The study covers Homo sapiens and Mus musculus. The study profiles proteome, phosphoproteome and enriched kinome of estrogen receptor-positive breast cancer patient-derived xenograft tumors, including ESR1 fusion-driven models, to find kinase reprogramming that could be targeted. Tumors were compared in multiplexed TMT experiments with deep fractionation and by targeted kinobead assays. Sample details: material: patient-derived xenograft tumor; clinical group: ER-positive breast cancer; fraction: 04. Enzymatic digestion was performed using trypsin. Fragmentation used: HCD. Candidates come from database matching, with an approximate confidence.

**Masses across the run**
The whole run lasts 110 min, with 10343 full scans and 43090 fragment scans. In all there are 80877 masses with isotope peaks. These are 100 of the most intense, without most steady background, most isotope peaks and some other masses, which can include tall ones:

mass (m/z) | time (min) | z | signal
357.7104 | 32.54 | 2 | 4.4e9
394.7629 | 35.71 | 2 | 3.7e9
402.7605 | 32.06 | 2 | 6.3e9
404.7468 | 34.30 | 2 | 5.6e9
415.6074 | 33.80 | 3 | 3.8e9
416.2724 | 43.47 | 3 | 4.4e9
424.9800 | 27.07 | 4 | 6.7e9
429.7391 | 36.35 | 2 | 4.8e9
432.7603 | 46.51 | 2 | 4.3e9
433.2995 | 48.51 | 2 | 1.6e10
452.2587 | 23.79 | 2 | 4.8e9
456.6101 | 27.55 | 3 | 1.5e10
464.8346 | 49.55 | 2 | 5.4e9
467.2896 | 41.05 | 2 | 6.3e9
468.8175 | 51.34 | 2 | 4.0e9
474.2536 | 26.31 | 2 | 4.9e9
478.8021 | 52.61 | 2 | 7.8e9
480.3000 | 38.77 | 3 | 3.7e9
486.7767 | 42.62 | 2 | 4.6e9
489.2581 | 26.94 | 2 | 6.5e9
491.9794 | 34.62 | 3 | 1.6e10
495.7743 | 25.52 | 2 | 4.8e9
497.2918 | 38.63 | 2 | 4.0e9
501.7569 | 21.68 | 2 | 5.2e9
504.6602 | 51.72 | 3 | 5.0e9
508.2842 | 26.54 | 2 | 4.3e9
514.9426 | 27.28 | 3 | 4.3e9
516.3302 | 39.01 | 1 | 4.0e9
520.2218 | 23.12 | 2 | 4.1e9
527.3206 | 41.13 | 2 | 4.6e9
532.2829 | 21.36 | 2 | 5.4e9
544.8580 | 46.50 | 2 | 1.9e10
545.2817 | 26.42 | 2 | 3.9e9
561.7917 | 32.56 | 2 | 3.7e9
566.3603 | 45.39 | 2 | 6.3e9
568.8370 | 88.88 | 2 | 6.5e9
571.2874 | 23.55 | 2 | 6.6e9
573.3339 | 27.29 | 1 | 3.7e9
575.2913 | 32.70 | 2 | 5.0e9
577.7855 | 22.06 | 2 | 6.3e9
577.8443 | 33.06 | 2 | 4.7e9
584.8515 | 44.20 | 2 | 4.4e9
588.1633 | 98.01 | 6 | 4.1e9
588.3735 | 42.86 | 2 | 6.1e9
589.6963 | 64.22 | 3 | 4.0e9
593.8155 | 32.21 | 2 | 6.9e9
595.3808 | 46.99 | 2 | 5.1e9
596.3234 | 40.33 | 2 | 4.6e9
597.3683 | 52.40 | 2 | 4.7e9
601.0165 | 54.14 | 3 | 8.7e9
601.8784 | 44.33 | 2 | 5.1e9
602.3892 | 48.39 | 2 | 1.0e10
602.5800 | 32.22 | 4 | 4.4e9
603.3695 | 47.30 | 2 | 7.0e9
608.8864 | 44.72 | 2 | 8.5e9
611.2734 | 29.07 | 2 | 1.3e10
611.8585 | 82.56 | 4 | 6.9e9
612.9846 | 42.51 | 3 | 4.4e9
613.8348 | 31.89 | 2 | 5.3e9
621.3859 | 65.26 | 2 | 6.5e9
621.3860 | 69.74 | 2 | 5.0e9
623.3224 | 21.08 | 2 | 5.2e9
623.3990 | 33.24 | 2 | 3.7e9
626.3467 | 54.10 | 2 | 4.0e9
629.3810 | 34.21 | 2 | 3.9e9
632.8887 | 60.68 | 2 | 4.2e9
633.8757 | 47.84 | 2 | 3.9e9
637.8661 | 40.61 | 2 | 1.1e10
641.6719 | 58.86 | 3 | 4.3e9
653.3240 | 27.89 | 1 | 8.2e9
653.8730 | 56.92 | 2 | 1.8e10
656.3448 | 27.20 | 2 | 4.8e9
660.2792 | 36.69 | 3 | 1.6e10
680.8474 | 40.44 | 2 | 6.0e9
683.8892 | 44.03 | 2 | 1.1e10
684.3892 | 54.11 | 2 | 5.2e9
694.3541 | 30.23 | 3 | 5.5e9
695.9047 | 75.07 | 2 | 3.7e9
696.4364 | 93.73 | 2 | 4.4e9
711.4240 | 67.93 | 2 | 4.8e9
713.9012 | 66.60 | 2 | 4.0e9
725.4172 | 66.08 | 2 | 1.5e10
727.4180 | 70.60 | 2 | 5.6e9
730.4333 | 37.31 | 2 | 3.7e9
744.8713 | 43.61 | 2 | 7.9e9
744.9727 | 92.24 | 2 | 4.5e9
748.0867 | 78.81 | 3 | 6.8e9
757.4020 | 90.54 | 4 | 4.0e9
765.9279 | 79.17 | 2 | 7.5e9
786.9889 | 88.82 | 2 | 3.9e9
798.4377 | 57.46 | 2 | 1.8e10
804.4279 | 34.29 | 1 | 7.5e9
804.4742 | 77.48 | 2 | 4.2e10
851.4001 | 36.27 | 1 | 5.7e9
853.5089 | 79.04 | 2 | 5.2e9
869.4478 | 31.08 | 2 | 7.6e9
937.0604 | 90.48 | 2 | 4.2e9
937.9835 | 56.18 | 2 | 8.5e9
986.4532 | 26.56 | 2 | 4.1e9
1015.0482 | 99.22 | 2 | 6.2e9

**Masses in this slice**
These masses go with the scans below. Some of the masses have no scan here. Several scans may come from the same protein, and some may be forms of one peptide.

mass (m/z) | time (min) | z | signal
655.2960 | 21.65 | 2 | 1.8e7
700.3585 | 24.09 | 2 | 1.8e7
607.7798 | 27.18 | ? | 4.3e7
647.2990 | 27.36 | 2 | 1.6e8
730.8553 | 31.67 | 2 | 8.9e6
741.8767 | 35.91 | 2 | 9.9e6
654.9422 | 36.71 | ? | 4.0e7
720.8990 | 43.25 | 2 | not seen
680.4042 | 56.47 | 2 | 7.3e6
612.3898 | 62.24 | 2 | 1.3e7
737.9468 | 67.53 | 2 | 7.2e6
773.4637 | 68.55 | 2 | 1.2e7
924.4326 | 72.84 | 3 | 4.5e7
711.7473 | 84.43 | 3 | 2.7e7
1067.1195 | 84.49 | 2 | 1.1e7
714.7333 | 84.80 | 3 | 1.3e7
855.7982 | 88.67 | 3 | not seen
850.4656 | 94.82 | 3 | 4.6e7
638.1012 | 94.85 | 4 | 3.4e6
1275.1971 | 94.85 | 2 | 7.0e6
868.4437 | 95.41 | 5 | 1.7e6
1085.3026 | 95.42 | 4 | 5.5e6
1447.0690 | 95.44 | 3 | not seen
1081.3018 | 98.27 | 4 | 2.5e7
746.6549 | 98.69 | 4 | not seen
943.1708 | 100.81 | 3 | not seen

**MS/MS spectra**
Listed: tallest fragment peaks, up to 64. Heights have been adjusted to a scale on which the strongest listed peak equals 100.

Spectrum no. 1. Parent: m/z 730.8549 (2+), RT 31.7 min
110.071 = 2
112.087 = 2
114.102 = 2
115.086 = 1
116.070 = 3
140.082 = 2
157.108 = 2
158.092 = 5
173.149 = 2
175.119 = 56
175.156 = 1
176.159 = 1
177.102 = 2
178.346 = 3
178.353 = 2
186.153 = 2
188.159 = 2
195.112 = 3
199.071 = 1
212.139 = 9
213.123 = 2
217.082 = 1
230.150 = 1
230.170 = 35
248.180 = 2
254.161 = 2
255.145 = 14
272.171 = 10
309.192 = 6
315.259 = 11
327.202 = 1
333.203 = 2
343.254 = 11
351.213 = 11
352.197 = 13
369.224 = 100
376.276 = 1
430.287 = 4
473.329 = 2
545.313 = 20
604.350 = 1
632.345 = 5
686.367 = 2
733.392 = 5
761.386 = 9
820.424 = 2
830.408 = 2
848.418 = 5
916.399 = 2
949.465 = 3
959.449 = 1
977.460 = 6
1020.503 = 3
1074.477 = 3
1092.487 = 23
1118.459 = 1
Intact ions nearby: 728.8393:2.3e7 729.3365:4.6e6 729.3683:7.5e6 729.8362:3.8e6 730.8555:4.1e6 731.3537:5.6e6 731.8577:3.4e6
Assignments:
175.119  y1 +R
272.171  y2 +P
369.224  y3 +P
916.399  y8
1118.459  y10 +SD
343.254  b1 +(tmt)-I
430.287  b2 +S
545.313  b3 +D
632.345  b4 +S
761.386  b5 +E
848.418  b6 +S
977.460  b7 +E
1092.487  b8 +D
157.108  y1-H2O
158.092  y1-NH3
254.161  y2-H2O
255.145  y2-NH3
351.213  y3-H2O
352.197  y3-NH3
830.408  b6-H2O
959.449  b7-H2O
1074.477  b8-H2O
315.259  a1
604.350  a4
733.392  a5
820.424  a6
949.465  a7
195.112  internal PP
199.071  internal SE-H2O
217.082  internal SE
112.087  R-NH3 immonium
230.170  cleaved tag
Best match: (tmt)-ISDSESEDPPR (99%)

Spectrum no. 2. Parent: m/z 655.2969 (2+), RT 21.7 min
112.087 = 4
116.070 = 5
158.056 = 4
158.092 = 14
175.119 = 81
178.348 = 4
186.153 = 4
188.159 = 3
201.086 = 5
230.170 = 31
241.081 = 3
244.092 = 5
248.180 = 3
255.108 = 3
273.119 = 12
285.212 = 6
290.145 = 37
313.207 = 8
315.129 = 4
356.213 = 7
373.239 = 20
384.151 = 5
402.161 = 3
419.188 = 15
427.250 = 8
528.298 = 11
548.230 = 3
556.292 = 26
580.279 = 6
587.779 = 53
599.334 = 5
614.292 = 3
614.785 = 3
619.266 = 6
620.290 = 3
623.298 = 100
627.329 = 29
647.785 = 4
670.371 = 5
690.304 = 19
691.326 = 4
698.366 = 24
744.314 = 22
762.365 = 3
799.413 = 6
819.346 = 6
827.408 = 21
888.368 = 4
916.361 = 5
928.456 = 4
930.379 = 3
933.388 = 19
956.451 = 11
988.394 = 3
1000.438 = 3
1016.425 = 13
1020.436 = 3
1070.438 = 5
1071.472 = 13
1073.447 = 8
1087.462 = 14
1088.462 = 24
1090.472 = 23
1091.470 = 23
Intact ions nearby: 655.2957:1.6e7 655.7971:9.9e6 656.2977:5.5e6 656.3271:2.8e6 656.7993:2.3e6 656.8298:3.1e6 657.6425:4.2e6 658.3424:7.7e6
Assignments:
175.119  y1 +R
290.145  y2 +D
419.188  y3 +E
548.230  y4 +E
619.266  y5 +A
690.304  y6 +A
819.346  y7 +E
933.388  y8 +N
620.290  b3 +(tmt)-M(ox)NE
691.326  b4 +A
762.365  b5 +A
158.092  y1-NH3
273.119  y2-NH3
402.161  y3-NH3
916.361  y8-NH3
427.250  b2-CH4SO
556.292  b3-CH4SO
627.329  b4-CH4SO
698.366  b5-CH4SO
827.408  b6-CH4SO
956.451  b7-CH4SO
1071.472  b8-CH4SO
623.298  precursor-CH4SO 2+
315.129  internal NEA
112.087  R-NH3 immonium
230.170  cleaved tag
Best match: (tmt)-M(ox)NEAAEEDR (99%)

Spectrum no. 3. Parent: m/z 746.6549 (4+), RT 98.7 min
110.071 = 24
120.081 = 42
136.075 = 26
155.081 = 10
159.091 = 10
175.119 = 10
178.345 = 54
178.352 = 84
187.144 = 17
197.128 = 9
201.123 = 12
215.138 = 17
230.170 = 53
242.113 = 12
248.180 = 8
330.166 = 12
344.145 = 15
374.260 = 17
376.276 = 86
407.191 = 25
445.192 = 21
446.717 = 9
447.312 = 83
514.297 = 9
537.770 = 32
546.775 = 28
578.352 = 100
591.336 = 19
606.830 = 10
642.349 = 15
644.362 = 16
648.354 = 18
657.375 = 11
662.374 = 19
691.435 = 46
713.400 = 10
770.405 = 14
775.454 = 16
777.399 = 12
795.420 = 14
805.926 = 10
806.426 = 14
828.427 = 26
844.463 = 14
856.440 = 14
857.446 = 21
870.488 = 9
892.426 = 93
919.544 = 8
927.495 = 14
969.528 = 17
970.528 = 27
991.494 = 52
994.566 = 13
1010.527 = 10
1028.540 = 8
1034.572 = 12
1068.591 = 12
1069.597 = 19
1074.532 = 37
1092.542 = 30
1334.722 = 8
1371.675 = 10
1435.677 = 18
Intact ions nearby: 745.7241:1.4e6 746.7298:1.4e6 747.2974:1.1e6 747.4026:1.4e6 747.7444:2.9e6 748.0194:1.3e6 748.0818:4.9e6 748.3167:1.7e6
Assignments:
376.276  y1 +K(tmt)
970.528  b6
606.830  b8 2+ +EL
642.349  b9 2+ +A
770.405  b11 2+ +QQ
805.926  b12 2+ +A
110.071  H immonium
120.081  F immonium
230.170  cleaved tag
806.426  b12 2+ isotope
Best match: (tmt)-RQDNVQELAQQAIHEFQETLK(tmt) (90%)
Probably mixed in: (tmt)-M(ox)TLADDVTLDDLIMAK(tmt), charge 3, m/z 747.07; its peaks: y2 447.312, y3 578.352, b3 591.336, b4 662.374, y4 691.435, b5 777.399, b6 892.426, y6 919.544, b7 991.494, y7 1034.572, b8 1092.542, b11 1435.677

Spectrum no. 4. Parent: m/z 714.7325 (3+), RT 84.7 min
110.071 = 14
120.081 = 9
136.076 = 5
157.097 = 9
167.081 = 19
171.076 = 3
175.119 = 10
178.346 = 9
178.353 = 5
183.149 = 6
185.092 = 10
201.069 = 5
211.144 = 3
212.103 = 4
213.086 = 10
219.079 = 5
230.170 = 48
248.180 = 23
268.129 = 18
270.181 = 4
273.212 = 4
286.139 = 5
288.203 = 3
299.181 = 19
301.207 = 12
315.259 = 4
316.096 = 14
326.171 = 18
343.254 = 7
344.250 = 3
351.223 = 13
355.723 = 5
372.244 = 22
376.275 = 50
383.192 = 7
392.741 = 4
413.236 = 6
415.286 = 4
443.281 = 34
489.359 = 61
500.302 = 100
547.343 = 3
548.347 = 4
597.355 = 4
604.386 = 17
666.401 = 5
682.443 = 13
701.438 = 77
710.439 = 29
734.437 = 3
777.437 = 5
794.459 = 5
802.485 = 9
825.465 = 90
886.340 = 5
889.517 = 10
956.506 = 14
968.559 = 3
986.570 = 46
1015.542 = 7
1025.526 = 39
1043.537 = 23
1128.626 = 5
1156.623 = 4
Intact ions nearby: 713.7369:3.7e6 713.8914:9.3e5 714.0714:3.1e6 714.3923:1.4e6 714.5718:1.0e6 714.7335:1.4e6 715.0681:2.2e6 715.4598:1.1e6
Assignments:
376.275  y1 +K(tmt)
489.359  y2 +I
604.386  y3 +D
701.438  y4 +P
351.223  y4 2+
802.485  y5 +T
889.517  y6 +S
986.570  y7 +P
301.207  b1 +(tmt)-A
372.244  b2 +A
443.281  b3 +A
500.302  b4 +G
597.355  b5 +P
710.439  b6 +L
825.465  b7 +D
956.506  b8 +M
1043.537  b9 +S
1156.623  b10 +L
392.741  y5-H2O 2+
968.559  y7-H2O
1025.526  b9-H2O
273.212  a1
344.250  a2
415.286  a3
682.443  a6
1015.542  a9
1128.626  a10
157.097  internal PS-CO
167.081  internal PS-H2O
183.149  internal PL-CO
185.092  internal PS
201.069  internal MS-H2O
211.144  internal PL
213.086  internal PD
219.079  internal MS
268.129  internal PST-H2O
286.139  internal PST
326.171  internal PLD
383.192  internal GPLD
230.170  cleaved tag
Best match: (tmt)-AAAGPLDMSLPSTPDIK(tmt) (99%)

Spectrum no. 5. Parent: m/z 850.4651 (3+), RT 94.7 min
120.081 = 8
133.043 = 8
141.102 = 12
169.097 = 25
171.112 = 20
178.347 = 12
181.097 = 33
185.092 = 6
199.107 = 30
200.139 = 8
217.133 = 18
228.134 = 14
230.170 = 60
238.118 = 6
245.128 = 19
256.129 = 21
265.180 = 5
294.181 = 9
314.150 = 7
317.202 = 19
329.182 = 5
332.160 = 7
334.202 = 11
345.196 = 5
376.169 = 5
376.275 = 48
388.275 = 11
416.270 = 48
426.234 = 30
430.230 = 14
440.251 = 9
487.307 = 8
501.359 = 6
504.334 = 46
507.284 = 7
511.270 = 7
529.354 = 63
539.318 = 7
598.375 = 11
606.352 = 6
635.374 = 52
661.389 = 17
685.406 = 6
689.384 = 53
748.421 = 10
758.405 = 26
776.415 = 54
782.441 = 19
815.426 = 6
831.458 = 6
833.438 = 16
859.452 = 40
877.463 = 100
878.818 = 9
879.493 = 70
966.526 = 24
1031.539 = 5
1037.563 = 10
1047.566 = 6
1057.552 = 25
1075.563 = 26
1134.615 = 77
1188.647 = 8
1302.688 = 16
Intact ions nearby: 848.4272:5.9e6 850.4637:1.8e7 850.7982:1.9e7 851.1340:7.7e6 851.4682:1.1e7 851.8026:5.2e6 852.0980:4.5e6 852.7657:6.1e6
Assignments:
376.275  y1 +K(tmt)
504.334  y2 +Q
635.374  y3 +M
782.441  y4 +F
879.493  y5 +P
440.251  y5 2+
966.526  y6 +S
1037.563  y7 +A
1134.615  y8 +P
317.202  b1 +(tmt)-S
416.270  b2 +V
529.354  b3 +L
689.384  b4 +C(cam)
776.415  b5 +S
877.463  b6 +T
1075.563  b8 +PT
1188.647  b9 +I
1302.688  b10 +N
487.307  y2-NH3
758.405  b5-H2O
859.452  b6-H2O
1057.552  b8-H2O
388.275  a2
501.359  a3
661.389  a4
748.421  a5
1047.566  a8
141.102  internal PA-CO
169.097  internal PA
171.112  internal TP-CO
181.097  internal TP-H2O
185.092  internal SP
199.107  internal TP
200.139  internal IN-CO
217.133  internal PF-CO
228.134  internal IN
238.118  internal PAS-H2O
245.128  internal PF
256.129  internal PAS
314.150  internal SPF-H2O
329.182  internal TIN
332.160  internal SPF
376.169  internal PFM
426.234  internal PTIN
539.318  internal PTINI
120.081  F immonium
133.043  C(cam) immonium
230.170  cleaved tag
Best match: (tmt)-SVLC(cam)STPTINIPASPFMQK(tmt) (99%)

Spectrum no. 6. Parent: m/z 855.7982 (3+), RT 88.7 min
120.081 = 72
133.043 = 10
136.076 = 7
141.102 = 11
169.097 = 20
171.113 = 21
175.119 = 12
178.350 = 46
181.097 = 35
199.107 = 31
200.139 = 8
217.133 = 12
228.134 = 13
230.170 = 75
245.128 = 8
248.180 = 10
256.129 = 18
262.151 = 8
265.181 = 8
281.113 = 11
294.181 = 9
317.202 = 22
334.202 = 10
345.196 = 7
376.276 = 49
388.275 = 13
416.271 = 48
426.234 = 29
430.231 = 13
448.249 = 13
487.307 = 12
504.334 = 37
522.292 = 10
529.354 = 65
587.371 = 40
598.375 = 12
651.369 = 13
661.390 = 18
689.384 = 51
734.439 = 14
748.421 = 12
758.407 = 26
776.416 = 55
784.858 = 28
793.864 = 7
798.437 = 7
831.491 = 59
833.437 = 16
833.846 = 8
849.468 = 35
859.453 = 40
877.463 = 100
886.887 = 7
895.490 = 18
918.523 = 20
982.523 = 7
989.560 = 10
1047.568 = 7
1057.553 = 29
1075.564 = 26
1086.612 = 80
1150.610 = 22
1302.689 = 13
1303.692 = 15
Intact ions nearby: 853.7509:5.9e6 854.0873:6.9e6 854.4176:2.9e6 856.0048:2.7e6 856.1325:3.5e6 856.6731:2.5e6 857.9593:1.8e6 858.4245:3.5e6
Compared with scan 5, this peptide measures about 16.00 Da heavier. Shared peaks include scan 5's b3, b4, b5, b6, b8, b10, y1 and y2. Shifted by that mass, divided by the ion's charge: that scan's y3 to 651.369, y4 to 798.437, y5 to 895.490, y5 2+ to 448.249, y6 to 982.523.
Assignments:
376.276  y1 +K(tmt)
504.334  y2 +Q
651.369  y3 +M(ox)
798.437  y4 +F
895.490  y5 +P
448.249  y5 2+
982.523  y6 +S
1150.610  y8 +PA
317.202  b1 +(tmt)-S
416.271  b2 +V
529.354  b3 +L
689.384  b4 +C(cam)
776.416  b5 +S
877.463  b6 +T
1075.564  b8 +PT
1302.689  b10 +IN
487.307  y2-NH3
587.371  y3-CH4SO
734.439  y4-CH4SO
831.491  y5-CH4SO
918.523  y6-CH4SO
989.560  y7-CH4SO
1086.612  y8-CH4SO
758.407  b5-H2O
859.453  b6-H2O
1057.553  b8-H2O
388.275  a2
661.390  a4
748.421  a5
849.468  a6
1047.568  a8
141.102  internal PA-CO
169.097  internal PA
171.113  internal TP-CO
181.097  internal TP-H2O
199.107  internal TP
200.139  internal IN-CO
217.133  internal PF-CO
228.134  internal IN
245.128  internal PF
256.129  internal PAS
426.234  internal PTIN
120.081  F immonium
133.043  C(cam) immonium
230.170  cleaved tag
1303.692  b10 isotope
Best match: (tmt)-SVLC(cam)STPTINIPASPFM(ox)QK(tmt) (99%)

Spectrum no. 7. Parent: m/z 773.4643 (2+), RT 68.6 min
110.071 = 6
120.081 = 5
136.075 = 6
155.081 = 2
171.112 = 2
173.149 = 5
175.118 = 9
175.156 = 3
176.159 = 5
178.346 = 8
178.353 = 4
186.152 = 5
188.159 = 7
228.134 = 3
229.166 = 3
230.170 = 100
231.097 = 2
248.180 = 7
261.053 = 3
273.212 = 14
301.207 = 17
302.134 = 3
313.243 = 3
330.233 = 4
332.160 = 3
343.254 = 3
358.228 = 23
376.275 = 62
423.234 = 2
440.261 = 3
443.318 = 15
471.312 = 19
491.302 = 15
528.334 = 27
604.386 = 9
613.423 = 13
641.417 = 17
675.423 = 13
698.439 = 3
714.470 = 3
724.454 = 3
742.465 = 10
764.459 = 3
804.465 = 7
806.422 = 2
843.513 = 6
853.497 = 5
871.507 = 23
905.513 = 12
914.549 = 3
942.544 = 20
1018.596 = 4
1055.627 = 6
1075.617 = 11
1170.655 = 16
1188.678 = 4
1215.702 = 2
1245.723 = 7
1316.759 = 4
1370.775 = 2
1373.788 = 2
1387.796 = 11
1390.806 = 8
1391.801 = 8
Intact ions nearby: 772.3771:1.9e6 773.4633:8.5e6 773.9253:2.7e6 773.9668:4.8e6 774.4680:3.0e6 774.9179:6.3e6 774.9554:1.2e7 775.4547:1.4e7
Assignments:
376.275  y1 +K(tmt)
491.302  y2 +D
604.386  y3 +I
675.423  y4 +A
804.465  y5 +E
905.513  y6 +T
1018.596  y7 +L
1075.617  y8 +G
1245.723  y10 +GL
301.207  b1 +(tmt)-A
358.228  b2 +G
471.312  b3 +L
528.334  b4 +G
641.417  b5 +L
742.465  b6 +T
871.507  b7 +E
942.544  b8 +A
1055.627  b9 +I
1170.655  b10 +D
724.454  b6-H2O
853.497  b7-H2O
273.212  a1
330.233  a2
443.318  a3
613.423  a5
714.470  a6
843.513  a7
914.549  a8
764.459  precursor-H2O 2+
171.112  internal GL
228.134  internal GLG
231.097  internal TE
302.134  internal TEA
230.170  cleaved tag
Best match: (tmt)-AGLGLTEAIDK(tmt) (99%)

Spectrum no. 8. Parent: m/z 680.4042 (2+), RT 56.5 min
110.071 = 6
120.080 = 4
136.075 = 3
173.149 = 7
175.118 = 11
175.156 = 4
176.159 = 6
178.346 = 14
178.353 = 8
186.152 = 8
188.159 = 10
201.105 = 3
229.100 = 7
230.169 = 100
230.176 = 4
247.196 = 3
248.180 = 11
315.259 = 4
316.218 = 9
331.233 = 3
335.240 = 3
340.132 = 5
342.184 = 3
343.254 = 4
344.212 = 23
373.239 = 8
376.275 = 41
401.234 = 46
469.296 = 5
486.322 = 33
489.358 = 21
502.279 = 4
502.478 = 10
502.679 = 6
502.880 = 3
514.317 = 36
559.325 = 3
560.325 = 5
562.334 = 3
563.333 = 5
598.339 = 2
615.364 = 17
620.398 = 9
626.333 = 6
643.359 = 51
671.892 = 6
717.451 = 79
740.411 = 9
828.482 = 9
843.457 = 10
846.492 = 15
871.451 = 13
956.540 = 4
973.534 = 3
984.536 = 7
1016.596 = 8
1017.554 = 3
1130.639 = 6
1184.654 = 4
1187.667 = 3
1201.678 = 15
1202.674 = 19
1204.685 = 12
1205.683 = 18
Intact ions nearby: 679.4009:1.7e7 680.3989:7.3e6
Assignments:
376.275  y1 +K(tmt)
489.358  y2 +L
620.398  y3 +M
717.451  y4 +P
846.492  y5 +E
1016.596  y7 +GI
344.212  b1 +(tmt)-N
401.234  b2 +G
514.317  b3 +I
643.359  b4 +E
740.411  b5 +P
871.451  b6 +M
984.536  b7 +L
828.482  y5-H2O
626.333  b4-NH3
316.218  a1
373.239  a2
486.322  a3
615.364  a4
843.457  a6
956.540  a7
671.892  precursor-NH3 2+
201.105  internal PM-CO
229.100  internal PM
342.184  internal PML
230.169  cleaved tag
Best match: (tmt)-NGIEPMLK(tmt) (99%)

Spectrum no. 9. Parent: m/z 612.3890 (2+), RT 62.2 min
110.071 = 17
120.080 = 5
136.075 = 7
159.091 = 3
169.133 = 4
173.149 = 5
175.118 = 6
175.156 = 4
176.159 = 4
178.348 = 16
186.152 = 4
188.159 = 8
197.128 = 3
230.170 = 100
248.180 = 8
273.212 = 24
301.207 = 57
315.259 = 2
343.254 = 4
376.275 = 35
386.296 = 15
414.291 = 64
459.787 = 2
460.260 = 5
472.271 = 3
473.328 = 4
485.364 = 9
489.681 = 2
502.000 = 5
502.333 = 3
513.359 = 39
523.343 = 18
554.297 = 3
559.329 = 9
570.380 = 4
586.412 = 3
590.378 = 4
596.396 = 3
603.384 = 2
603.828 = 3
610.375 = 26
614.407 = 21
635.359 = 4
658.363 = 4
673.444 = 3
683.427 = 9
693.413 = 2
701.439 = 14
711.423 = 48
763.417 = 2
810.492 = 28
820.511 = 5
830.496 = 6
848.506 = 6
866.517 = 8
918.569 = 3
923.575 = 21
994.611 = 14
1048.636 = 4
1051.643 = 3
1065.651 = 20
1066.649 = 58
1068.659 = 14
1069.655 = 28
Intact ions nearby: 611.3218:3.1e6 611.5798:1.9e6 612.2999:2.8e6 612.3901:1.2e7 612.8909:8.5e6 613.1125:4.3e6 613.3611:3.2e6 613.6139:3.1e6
Assignments:
376.275  y1 +K(tmt)
523.343  y2 +F
610.375  y3 +S
711.423  y4 +T
810.492  y5 +V
923.575  y6 +L
301.207  b1 +(tmt)-A
414.291  b2 +L
513.359  b3 +V
614.407  b4 +T
701.439  b5 +S
848.506  b6 +F
693.413  y4-H2O
596.396  b4-H2O
683.427  b5-H2O
830.496  b6-H2O
273.212  a1
386.296  a2
485.364  a3
586.412  a4
673.444  a5
820.511  a6
603.384  precursor-H2O 2+
120.080  F immonium
230.170  cleaved tag
Best match: (tmt)-ALVTSFK(tmt) (99%)

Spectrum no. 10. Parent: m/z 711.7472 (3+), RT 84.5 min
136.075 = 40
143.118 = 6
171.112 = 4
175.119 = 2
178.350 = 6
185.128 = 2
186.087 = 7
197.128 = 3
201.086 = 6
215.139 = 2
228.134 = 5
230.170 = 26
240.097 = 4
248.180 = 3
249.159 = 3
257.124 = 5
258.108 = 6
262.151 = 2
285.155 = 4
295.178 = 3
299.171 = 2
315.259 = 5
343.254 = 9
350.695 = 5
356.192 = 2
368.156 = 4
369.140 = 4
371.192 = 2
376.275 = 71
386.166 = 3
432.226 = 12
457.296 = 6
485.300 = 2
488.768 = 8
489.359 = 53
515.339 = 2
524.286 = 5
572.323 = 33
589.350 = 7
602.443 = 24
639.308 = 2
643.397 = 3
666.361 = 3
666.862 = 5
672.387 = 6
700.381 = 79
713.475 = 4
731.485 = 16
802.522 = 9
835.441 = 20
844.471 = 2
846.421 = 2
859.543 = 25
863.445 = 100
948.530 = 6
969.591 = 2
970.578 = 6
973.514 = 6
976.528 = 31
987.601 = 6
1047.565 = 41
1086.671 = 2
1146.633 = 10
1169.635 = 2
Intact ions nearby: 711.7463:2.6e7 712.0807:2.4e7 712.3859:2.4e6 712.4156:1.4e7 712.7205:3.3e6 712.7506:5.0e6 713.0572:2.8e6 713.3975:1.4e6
Assignments:
376.275  y1 +K(tmt)
489.359  y2 +I
602.443  y3 +L
731.485  y4 +E
802.522  y5 +A
859.543  y6 +G
987.601  y7 +Q
1086.671  y8 +V
343.254  b1 +(tmt)-I
457.296  b2 +N
572.323  b3 +D
700.381  b4 +Q
863.445  b5 +Y
976.528  b6 +I
1047.565  b7 +A
1146.633  b8 +V
713.475  y4-H2O
969.591  y7-H2O
970.578  y7-NH3
485.300  y7-H2O 2+
846.421  b5-NH3
315.259  a1
672.387  a4
948.530  a6
143.118  internal AV-CO
171.112  internal AV
185.128  internal IA
186.087  internal QG
201.086  internal AE
228.134  internal VQ
240.097  internal GAE-H2O
257.124  internal QGA
258.108  internal GAE
285.155  internal VQG
299.171  internal AVQ
356.192  internal AVQG
371.192  internal GAEL
386.166  internal QGAE
136.075  Y immonium
230.170  cleaved tag
Best match: (tmt)-INDQYIAVQGAELIK(tmt) (99%)

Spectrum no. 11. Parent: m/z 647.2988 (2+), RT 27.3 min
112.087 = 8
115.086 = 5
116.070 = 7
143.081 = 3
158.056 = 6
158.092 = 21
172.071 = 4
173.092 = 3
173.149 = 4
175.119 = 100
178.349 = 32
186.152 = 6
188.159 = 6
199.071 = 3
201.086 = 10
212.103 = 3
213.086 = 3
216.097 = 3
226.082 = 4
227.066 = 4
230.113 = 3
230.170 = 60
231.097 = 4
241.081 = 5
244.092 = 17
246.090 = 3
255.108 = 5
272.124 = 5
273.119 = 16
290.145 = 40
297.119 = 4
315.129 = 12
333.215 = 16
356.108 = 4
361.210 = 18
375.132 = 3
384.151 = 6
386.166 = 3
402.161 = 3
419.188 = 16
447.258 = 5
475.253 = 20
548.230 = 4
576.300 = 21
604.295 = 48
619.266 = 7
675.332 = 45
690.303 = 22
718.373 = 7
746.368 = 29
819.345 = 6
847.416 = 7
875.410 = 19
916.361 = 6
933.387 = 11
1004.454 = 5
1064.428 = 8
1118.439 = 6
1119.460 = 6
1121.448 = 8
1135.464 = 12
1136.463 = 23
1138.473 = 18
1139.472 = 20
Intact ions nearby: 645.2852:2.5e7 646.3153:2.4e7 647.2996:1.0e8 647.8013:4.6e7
Compared with scan 2, the neutral mass is about 16.00 Da lighter. Recurring here: that scan's y1, y2, y3, y4, y5, y6, y7 and y8. Shifted by that mass: scan 2's b3 to 604.295, b4 to 675.332, b5 to 746.368.
Assignments:
175.119  y1 +R
290.145  y2 +D
419.188  y3 +E
548.230  y4 +E
619.266  y5 +A
690.303  y6 +A
819.345  y7 +E
933.387  y8 +N
361.210  b1 +(tmt)-M
475.253  b2 +N
604.295  b3 +E
675.332  b4 +A
746.368  b5 +A
875.410  b6 +E
1004.454  b7 +E
158.092  y1-NH3
273.119  y2-NH3
402.161  y3-NH3
916.361  y8-NH3
333.215  a1
447.258  a2
576.300  a3
718.373  a5
847.416  a6
115.086  internal AA-CO
143.081  internal AA
173.092  internal EA-CO
201.086  internal EA
216.097  internal NE-CO
226.082  internal NE-H2O
244.092  internal NE
272.124  internal EAA
297.119  internal NEA-H2O
315.129  internal NEA
386.166  internal NEAA
112.087  R-NH3 immonium
230.170  cleaved tag
Best match: (tmt)-MNEAAEEDR (99%)

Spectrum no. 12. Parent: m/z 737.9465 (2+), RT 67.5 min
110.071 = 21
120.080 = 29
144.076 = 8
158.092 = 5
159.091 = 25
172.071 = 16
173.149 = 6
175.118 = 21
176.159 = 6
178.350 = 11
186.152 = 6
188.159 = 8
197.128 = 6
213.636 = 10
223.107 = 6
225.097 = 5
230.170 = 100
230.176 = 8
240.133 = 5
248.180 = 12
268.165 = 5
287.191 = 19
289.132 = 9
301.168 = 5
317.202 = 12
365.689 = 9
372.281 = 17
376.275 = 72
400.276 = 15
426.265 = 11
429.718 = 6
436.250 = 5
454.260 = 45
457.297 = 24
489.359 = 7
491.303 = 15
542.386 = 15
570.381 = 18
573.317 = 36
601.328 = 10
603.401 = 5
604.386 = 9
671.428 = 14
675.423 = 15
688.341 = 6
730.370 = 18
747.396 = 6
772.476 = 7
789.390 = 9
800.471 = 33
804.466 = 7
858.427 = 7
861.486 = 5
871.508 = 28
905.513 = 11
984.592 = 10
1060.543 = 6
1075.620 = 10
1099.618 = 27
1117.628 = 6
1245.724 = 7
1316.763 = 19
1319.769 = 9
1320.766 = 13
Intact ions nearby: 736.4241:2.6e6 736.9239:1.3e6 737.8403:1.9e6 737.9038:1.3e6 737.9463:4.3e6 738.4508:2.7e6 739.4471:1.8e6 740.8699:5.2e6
Against scan 7, this peptide measures about 71.04 Da lighter. Shared peaks include scan 7's y1, y2, y3, y4, y5, y6 and y8. Shifted by that mass: scan 7's b2 to 287.191 (b1 here), b3 to 400.276 (b2 here), b4 to 457.297 (b3 here), b5 to 570.381 (b4 here), b6 to 671.428 (b5 here).
Assignments:
376.275  y1 +K(tmt)
491.303  y2 +D
604.386  y3 +I
675.423  y4 +A
804.466  y5 +E
905.513  y6 +T
1075.620  y8 +GL
287.191  b1 +(tmt)-G
400.276  b2 +L
457.297  b3 +G
570.381  b4 +L
671.428  b5 +T
800.471  b6 +E
871.508  b7 +A
984.592  b8 +I
1099.618  b9 +D
372.281  a2
542.386  a4
772.476  a6
230.170  cleaved tag
Best match: (tmt)-GLGLTEAIDK(tmt) (99%)

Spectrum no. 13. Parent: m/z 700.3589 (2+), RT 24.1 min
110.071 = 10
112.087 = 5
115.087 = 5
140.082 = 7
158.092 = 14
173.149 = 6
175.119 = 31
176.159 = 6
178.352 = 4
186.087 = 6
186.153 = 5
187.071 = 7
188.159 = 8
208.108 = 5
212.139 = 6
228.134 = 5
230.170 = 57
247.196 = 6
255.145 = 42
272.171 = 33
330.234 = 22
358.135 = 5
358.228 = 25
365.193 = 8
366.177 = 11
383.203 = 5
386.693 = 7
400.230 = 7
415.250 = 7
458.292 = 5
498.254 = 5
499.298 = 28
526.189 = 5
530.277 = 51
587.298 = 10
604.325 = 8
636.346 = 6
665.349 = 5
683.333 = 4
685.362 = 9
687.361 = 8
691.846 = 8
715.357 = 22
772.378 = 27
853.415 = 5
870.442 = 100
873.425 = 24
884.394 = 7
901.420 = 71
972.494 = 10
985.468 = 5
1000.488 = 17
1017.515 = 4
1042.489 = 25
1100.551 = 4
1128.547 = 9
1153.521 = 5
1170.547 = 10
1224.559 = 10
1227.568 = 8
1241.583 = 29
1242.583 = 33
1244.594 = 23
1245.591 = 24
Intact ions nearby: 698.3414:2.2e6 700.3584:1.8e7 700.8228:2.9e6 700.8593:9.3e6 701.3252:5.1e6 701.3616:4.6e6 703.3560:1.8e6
Assignments:
175.119  y1 +R
272.171  y2 +P
400.230  y3 +Q
499.298  y4 +V
685.362  y6 +GE
870.442  y8 +GQ
985.468  y9 +D
1042.489  y10 +G
358.228  b1 +(tmt)-Q
415.250  b2 +G
530.277  b3 +D
587.298  b4 +G
715.357  b5 +Q
772.378  b6 +G
901.420  b7 +E
1000.488  b8 +V
1128.547  b9 +Q
158.092  y1-NH3
255.145  y2-NH3
383.203  y3-NH3
853.415  y8-NH3
884.394  b7-NH3
330.234  a1
687.361  a5
873.425  a7
972.494  a8
1100.551  a9
691.846  precursor-NH3 2+
186.087  internal GQ
187.071  internal GE
228.134  internal VQ
358.135  internal GDGQ
112.087  R-NH3 immonium
230.170  cleaved tag
Best match: (tmt)-QGDGQGEVQPR (99%)

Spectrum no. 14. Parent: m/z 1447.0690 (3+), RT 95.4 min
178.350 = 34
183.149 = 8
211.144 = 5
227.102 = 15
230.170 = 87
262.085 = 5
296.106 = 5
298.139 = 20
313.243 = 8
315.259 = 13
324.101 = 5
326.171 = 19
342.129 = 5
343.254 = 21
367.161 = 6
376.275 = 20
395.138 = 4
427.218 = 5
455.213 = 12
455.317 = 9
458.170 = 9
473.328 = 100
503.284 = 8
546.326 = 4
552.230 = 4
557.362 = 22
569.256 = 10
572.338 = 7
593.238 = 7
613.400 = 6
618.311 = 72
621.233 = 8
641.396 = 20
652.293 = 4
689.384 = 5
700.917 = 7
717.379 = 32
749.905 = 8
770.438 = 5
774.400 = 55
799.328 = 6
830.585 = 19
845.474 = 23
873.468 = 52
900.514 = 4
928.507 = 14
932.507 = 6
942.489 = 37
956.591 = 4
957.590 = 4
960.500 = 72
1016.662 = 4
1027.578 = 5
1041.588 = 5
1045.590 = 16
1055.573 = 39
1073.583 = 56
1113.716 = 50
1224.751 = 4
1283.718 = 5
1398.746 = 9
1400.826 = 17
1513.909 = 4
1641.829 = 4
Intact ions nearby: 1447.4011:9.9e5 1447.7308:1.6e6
Assignments:
376.275  y1 +K(tmt)
473.328  y2 +P
830.585  y3 +K(tmt)
1016.662  y4 +W
1113.716  y5 +P
557.362  y5 2+
1400.826  y8 +GTE
700.917  y8 2+
1513.909  y9 +I
343.254  b1 +(tmt)-I
503.284  b2 +C(cam)
618.311  b3 +D
717.379  b4 +V
774.400  b5 +G
873.468  b6 +V
960.500  b7 +S
1073.583  b8 +L
1283.718  b10 +PL
1398.746  b11 +D
1641.829  b13 +EN
455.317  y2-H2O
1224.751  y6-H2O
942.489  b7-H2O
1055.573  b8-H2O
315.259  a1
689.384  a4
845.474  a6
932.507  a7
1045.590  a8
183.149  internal LP-CO
211.144  internal LP
227.102  internal PE
262.085  internal NM(ox)
296.106  internal C(cam)Y-CO
298.139  internal PEA
324.101  internal C(cam)Y
326.171  internal PLD
342.129  internal DPE
395.138  internal AC(cam)Y
455.213  internal PLDE
458.170  internal PEAC(cam)
569.256  internal PLDEN
621.233  internal PEAC(cam)Y
641.396  internal PWK(tmt)
770.438  internal EPWK(tmt)
230.170  cleaved tag
Best match: (tmt)-IC(cam)DVGVSLPLDENM(ox)TVTDPEAC(cam)YIGTEPWK(tmt)PK(tmt) as its M+1 isotope (75%); or (tmt)-IC(cam)DVGVSLPLDENMTVTDP(ox)EAC(cam)YIGTEPWK(tmt)PK(tmt) as its M+1 isotope (25%)
The fragments leave the site open.

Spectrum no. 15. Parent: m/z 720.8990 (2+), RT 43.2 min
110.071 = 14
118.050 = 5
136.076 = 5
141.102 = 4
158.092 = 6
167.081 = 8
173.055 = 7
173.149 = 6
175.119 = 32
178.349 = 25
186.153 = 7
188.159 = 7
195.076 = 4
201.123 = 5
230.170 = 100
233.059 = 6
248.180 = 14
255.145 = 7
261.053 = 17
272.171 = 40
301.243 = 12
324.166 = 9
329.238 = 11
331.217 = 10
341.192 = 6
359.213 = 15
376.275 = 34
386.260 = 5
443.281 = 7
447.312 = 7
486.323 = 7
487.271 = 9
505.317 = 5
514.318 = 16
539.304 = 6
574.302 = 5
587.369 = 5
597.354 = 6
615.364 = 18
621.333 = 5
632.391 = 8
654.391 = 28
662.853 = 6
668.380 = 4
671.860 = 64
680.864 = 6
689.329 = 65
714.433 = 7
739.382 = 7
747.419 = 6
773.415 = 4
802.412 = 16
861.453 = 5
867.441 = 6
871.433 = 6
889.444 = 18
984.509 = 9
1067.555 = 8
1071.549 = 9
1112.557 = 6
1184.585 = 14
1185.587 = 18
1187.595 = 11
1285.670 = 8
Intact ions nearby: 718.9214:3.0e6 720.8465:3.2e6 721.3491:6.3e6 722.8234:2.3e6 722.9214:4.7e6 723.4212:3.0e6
Assignments:
376.275  y1 +K(tmt)
505.317  y2 +E
668.380  y3 +Y
1112.557  y7
329.238  b1 +(tmt)-V
386.260  b2 +G
514.318  b3 +Q
773.415  b5 +MQ
301.243  a1
486.323  a3
136.076  Y immonium
230.170  cleaved tag
Best match: (tmt)-VGQMQYEK(tmt) (90%)

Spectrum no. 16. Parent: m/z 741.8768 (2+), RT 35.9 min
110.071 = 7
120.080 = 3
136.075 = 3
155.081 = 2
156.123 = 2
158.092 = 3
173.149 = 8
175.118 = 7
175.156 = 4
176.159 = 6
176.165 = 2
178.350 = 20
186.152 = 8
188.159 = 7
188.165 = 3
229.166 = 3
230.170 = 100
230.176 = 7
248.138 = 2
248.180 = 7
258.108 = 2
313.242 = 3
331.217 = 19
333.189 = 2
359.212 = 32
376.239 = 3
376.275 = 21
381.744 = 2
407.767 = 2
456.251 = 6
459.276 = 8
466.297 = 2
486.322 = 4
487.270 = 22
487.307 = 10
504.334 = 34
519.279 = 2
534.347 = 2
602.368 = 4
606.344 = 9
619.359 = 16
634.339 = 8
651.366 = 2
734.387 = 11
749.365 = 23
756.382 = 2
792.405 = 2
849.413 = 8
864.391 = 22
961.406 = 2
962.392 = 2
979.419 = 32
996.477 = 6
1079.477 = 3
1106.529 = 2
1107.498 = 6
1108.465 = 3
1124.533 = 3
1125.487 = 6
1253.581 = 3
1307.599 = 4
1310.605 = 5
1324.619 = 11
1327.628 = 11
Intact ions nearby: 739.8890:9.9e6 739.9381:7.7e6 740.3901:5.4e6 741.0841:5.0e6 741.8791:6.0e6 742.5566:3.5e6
Assignments:
376.275  y1 +K(tmt)
504.334  y2 +Q
619.359  y3 +D
734.387  y4 +D
849.413  y5 +D
996.477  y6 +F
1124.533  y7 +Q
359.212  b1 +(tmt)-E
487.270  b2 +Q
634.339  b3 +F
749.365  b4 +D
864.391  b5 +D
979.419  b6 +D
486.322  y2-H2O
487.307  y2-NH3
1106.529  y7-H2O
961.406  b6-H2O
962.392  b6-NH3
331.217  a1
459.276  a2
606.344  a3
120.080  F immonium
230.170  cleaved tag
Best match: (tmt)-EQFDDDQK(tmt) (99%)

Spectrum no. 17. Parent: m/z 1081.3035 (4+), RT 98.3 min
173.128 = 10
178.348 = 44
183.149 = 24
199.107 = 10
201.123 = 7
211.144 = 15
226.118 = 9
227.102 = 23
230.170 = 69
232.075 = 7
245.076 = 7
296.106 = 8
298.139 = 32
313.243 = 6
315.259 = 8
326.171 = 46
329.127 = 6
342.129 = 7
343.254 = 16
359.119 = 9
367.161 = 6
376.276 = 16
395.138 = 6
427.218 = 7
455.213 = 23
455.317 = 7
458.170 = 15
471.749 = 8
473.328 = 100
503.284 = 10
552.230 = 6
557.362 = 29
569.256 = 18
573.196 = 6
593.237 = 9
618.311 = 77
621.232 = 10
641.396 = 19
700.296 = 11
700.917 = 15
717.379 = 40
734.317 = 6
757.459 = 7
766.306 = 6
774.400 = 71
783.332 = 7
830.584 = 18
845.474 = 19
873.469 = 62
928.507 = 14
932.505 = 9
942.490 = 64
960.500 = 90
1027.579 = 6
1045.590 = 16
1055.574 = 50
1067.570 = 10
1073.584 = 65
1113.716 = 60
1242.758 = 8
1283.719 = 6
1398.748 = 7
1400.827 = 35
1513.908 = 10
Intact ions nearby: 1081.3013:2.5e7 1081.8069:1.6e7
Assignments:
376.276  y1 +K(tmt)
473.328  y2 +P
830.584  y3 +K(tmt)
1113.716  y5 +PW
557.362  y5 2+
1242.758  y6 +E
1400.827  y8 +GT
700.917  y8 2+
1513.908  y9 +I
757.459  y9 2+
1067.570  y14 2+
343.254  b1 +(tmt)-I
503.284  b2 +C(cam)
618.311  b3 +D
717.379  b4 +V
774.400  b5 +G
873.469  b6 +V
960.500  b7 +S
1073.584  b8 +L
1283.719  b10 +PL
1398.748  b11 +D
455.317  y2-H2O
942.490  b7-H2O
1055.574  b8-H2O
315.259  a1
845.474  a6
932.505  a7
1045.590  a8
173.128  internal SL-CO
183.149  internal LP-CO
199.107  internal PE-CO
201.123  internal SL
211.144  internal LP
227.102  internal PE
232.075  internal AC(cam)
245.076  internal DE
298.139  internal PEA
326.171  internal PLD
342.129  internal DPE
359.119  internal DEN
395.138  internal AC(cam)Y
455.213  internal PLDE
458.170  internal PEAC(cam)
569.256  internal PLDEN
621.232  internal PEAC(cam)Y
641.396  internal PWK(tmt)
700.296  internal PLDENM
734.317  internal PEAC(cam)YI
230.170  cleaved tag
Best match: (tmt)-IC(cam)DVGVSLPLDENMTVTDPEAC(cam)YIGTEPWK(tmt)PK(tmt) (99%)

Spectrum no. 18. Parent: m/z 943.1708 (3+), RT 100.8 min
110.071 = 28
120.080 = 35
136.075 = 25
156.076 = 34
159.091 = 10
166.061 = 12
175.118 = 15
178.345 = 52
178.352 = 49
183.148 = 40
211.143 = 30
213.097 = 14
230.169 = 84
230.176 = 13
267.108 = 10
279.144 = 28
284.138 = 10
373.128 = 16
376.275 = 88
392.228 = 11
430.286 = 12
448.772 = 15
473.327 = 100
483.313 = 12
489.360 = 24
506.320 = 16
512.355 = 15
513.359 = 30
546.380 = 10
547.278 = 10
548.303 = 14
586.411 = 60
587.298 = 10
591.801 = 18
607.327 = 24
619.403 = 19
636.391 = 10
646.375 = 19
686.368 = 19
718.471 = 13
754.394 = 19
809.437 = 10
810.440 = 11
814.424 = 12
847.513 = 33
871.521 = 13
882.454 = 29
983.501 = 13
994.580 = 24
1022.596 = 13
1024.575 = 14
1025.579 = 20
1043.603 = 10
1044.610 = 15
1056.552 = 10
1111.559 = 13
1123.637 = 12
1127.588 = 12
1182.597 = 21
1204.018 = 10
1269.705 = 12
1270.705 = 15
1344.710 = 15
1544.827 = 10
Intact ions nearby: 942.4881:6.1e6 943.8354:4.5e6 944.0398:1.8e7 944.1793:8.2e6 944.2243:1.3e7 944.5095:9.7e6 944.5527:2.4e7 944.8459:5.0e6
Assignments:
376.275  y1 +K(tmt)
489.360  y2 +L
847.513  y5 +QET
994.580  y6 +F
587.298  b3 +(tmt)-QDN
686.368  b4 +V
814.424  b5 +Q
1056.552  b7 +EL
1127.588  b8 +A
110.071  H immonium
120.080  F immonium
230.169  cleaved tag
Best match: (tmt)-QDNVQELAQQAIHEFQETLK(tmt) (98%)

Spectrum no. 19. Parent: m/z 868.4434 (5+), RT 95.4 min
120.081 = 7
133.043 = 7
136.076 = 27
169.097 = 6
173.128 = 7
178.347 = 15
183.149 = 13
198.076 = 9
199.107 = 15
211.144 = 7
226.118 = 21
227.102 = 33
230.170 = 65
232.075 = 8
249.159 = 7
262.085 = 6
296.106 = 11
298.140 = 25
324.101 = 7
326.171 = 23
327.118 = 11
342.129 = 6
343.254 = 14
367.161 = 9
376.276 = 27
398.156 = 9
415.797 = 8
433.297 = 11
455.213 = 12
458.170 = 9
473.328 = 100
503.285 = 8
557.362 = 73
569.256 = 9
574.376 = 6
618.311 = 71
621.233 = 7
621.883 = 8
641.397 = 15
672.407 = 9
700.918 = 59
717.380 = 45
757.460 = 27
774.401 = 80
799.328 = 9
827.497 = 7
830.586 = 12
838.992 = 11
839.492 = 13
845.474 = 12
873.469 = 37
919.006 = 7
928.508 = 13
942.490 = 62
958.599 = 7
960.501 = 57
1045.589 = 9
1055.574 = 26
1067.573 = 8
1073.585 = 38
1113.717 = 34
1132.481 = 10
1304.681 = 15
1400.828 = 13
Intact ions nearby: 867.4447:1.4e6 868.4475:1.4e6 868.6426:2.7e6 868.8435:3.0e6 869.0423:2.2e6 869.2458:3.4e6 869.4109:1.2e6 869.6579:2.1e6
Relative to scan 17, the neutral mass is about 16.00 Da heavier. Shared peaks include scan 17's y2, y3, y5, y5 2+, y8, y8 2+, y9 2+ and y14 2+.
Assignments:
376.276  y1 +K(tmt)
473.328  y2 +P
830.586  y3 +K(tmt)
415.797  y3 2+
1113.717  y5 +PW
557.362  y5 2+
621.883  y6 2+ +E
672.407  y7 2+ +T
1400.828  y8 +G
700.918  y8 2+
757.460  y9 2+ +I
838.992  y10 2+ +Y
919.006  y11 2+ +C(cam)
1067.573  y14 2+ +PEA
343.254  b1 +(tmt)-I
503.285  b2 +C(cam)
618.311  b3 +D
717.380  b4 +V
774.401  b5 +G
873.469  b6 +V
960.501  b7 +S
1073.585  b8 +L
942.490  b7-H2O
1055.574  b8-H2O
845.474  a6
1045.589  a8
183.149  internal LP-CO
199.107  internal PE-CO
211.144  internal LP
227.102  internal PE
232.075  internal AC(cam)
262.085  internal NM(ox)
296.106  internal C(cam)Y-CO
298.140  internal PEA
324.101  internal C(cam)Y
326.171  internal PLD
342.129  internal DPE
455.213  internal PLDE
458.170  internal PEAC(cam)
569.256  internal PLDEN
621.233  internal PEAC(cam)Y
641.397  internal PWK(tmt)
133.043  C(cam) immonium
136.076  Y immonium
230.170  cleaved tag
839.492  y10 2+ isotope
Best match: (tmt)-IC(cam)DVGVSLPLDENM(ox)TVTDPEAC(cam)YIGTEPWK(tmt)PK(tmt) (99%)

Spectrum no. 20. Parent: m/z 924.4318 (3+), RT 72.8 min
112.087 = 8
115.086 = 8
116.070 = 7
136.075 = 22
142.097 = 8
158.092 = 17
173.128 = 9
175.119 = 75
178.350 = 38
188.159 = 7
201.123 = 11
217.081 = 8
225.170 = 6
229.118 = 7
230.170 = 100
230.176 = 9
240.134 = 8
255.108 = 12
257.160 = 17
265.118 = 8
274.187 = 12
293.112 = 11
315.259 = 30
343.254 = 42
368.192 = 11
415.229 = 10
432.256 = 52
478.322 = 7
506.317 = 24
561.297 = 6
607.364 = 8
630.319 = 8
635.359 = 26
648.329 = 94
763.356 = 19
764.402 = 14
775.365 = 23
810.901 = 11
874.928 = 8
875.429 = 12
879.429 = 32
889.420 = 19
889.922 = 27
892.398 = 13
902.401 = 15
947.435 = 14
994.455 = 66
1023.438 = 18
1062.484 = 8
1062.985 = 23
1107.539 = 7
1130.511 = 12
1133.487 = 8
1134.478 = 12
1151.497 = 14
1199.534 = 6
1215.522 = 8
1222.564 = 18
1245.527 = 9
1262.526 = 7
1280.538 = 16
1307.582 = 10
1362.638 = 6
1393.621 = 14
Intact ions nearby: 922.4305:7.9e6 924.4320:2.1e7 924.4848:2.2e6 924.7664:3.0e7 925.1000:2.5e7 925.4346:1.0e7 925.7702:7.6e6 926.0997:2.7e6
Assignments:
175.119  y1 +R
274.187  y2 +V
432.256  y4 +GT
561.297  y5 +E
648.329  y6 +S
763.356  y7 +D
892.398  y8 +E
1023.438  y9 +M
1151.497  y10 +Q
1280.538  y11 +E
1393.621  y12 +L
775.365  y13 2+ +R
889.420  y15 2+ +LD
1133.487  y19 2+
343.254  b1 +(tmt)-L
506.317  b2 +Y
635.359  b3 +E
764.402  b4 +E
879.429  b5 +D
994.455  b6 +D
1107.539  b7 +L
1222.564  b8 +D
810.901  b11 2+ +RLE
874.928  b12 2+ +Q
1062.484  b15 2+ +MED
158.092  y1-NH3
257.160  y2-NH3
415.229  y4-NH3
630.319  y6-H2O
1134.478  y10-NH3
1262.526  y11-H2O
315.259  a1
478.322  a2
607.364  a3
173.128  internal TV-CO
201.123  internal TV
217.081  internal SE
229.118  internal DL
265.118  internal YE-CO
293.112  internal YE
112.087  R-NH3 immonium
136.075  Y immonium
230.170  cleaved tag
875.429  b12 2+ isotope
889.922  y15 2+ isotope
Best match: (tmt)-LYEEDDLDRLEQMEDSEGTVR (99%)

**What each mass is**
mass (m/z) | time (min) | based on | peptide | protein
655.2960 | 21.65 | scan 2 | (tmt)-M(ox)NEAAEEDR | IWS1
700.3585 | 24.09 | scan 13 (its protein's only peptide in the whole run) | (tmt)-QGDGQGEVQPR | PRRT3 (rests on one peptide)
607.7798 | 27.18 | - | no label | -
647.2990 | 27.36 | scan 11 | (tmt)-MNEAAEEDR | IWS1
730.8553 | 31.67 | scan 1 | (tmt)-ISDSESEDPPR | IWS1
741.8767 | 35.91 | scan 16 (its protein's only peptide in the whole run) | (tmt)-EQFDDDQK(tmt) | CAMSAP2 (rests on one peptide)
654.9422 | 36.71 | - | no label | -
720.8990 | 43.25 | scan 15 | (tmt)-VGQMQYEK(tmt) | PPFIBP1
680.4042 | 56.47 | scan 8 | (tmt)-NGIEPMLK(tmt) | CUL5
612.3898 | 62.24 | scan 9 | (tmt)-ALVTSFK(tmt) | CUL5
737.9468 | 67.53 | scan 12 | (tmt)-GLGLTEAIDK(tmt) | Serpinh1
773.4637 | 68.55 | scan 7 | (tmt)-AGLGLTEAIDK(tmt) | Serpinh1
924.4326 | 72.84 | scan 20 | (tmt)-LYEEDDLDRLEQMEDSEGTVR | PPFIBP1
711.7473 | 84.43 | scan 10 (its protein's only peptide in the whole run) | (tmt)-INDQYIAVQGAELIK(tmt) | TMEM168 (rests on one peptide)
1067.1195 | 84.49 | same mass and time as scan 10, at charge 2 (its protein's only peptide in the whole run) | (tmt)-INDQYIAVQGAELIK(tmt) | TMEM168 (rests on one peptide)
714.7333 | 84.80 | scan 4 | (tmt)-AAAGPLDMSLPSTPDIK(tmt) | ATF7
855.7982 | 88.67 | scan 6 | (tmt)-SVLC(cam)STPTINIPASPFM(ox)QK(tmt) | PBK
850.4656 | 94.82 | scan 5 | (tmt)-SVLC(cam)STPTINIPASPFMQK(tmt) | PBK
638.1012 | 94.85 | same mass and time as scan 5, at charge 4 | (tmt)-SVLC(cam)STPTINIPASPFMQK(tmt) | PBK
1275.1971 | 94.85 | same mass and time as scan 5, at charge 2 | (tmt)-SVLC(cam)STPTINIPASPFMQK(tmt) | PBK
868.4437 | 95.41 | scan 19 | (tmt)-IC(cam)DVGVSLPLDENM(ox)TVTDPEAC(cam)YIGTEPWK(tmt)PK(tmt) | PBK
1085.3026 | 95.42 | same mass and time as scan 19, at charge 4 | (tmt)-IC(cam)DVGVSLPLDENM(ox)TVTDPEAC(cam)YIGTEPWK(tmt)PK(tmt) | PBK
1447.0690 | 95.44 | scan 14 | (tmt)-IC(cam)DVGVSLPLDENM(ox)TVTDPEAC(cam)YIGTEPWK(tmt)PK(tmt) as its M+1 isotope (site uncertain) | PBK
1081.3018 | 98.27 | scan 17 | (tmt)-IC(cam)DVGVSLPLDENMTVTDPEAC(cam)YIGTEPWK(tmt)PK(tmt) | PBK
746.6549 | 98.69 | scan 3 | (tmt)-RQDNVQELAQQAIHEFQETLK(tmt) | Ifit1
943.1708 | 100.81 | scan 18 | (tmt)-QDNVQELAQQAIHEFQETLK(tmt) | Ifit1

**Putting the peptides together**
- Scans 1, 2 and 11: 2 peptides of Protein IWS1 homolog (IWS1, Q96ST2, Homo sapiens). These scans cover residues 247-257 and 567-575 of its 819 residues.
- Scans 3 and 18: 2 peptides of Antiviral innate immune response effector IFIT1 (Ifit1, Q64282, Mus musculus). These scans cover residues 303-323 of its 463 residues.
- Scans 5, 6, 14, 17 and 19: 2 peptides of Lymphokine-activated killer T-cell-originated protein kinase (PBK, Q96KB5, Homo sapiens). These scans cover residues 19-37 and 184-215 of its 322 residues.
- Scans 7 and 12: 2 peptides of Serpin H1 (Serpinh1, P19324, Mus musculus). These scans cover residues 321-331 of its 417 residues.
- Scans 8 and 9: 2 peptides of Cullin-5 (CUL5, Q93034, Homo sapiens). These scans cover residues 268-274 and 305-312 of its 780 residues.
- Scans 15 and 20: 2 peptides of Liprin-beta-1 (PPFIBP1, Q86W92, Homo sapiens). These scans cover residues 245-252 and 950-970 of its 1011 residues.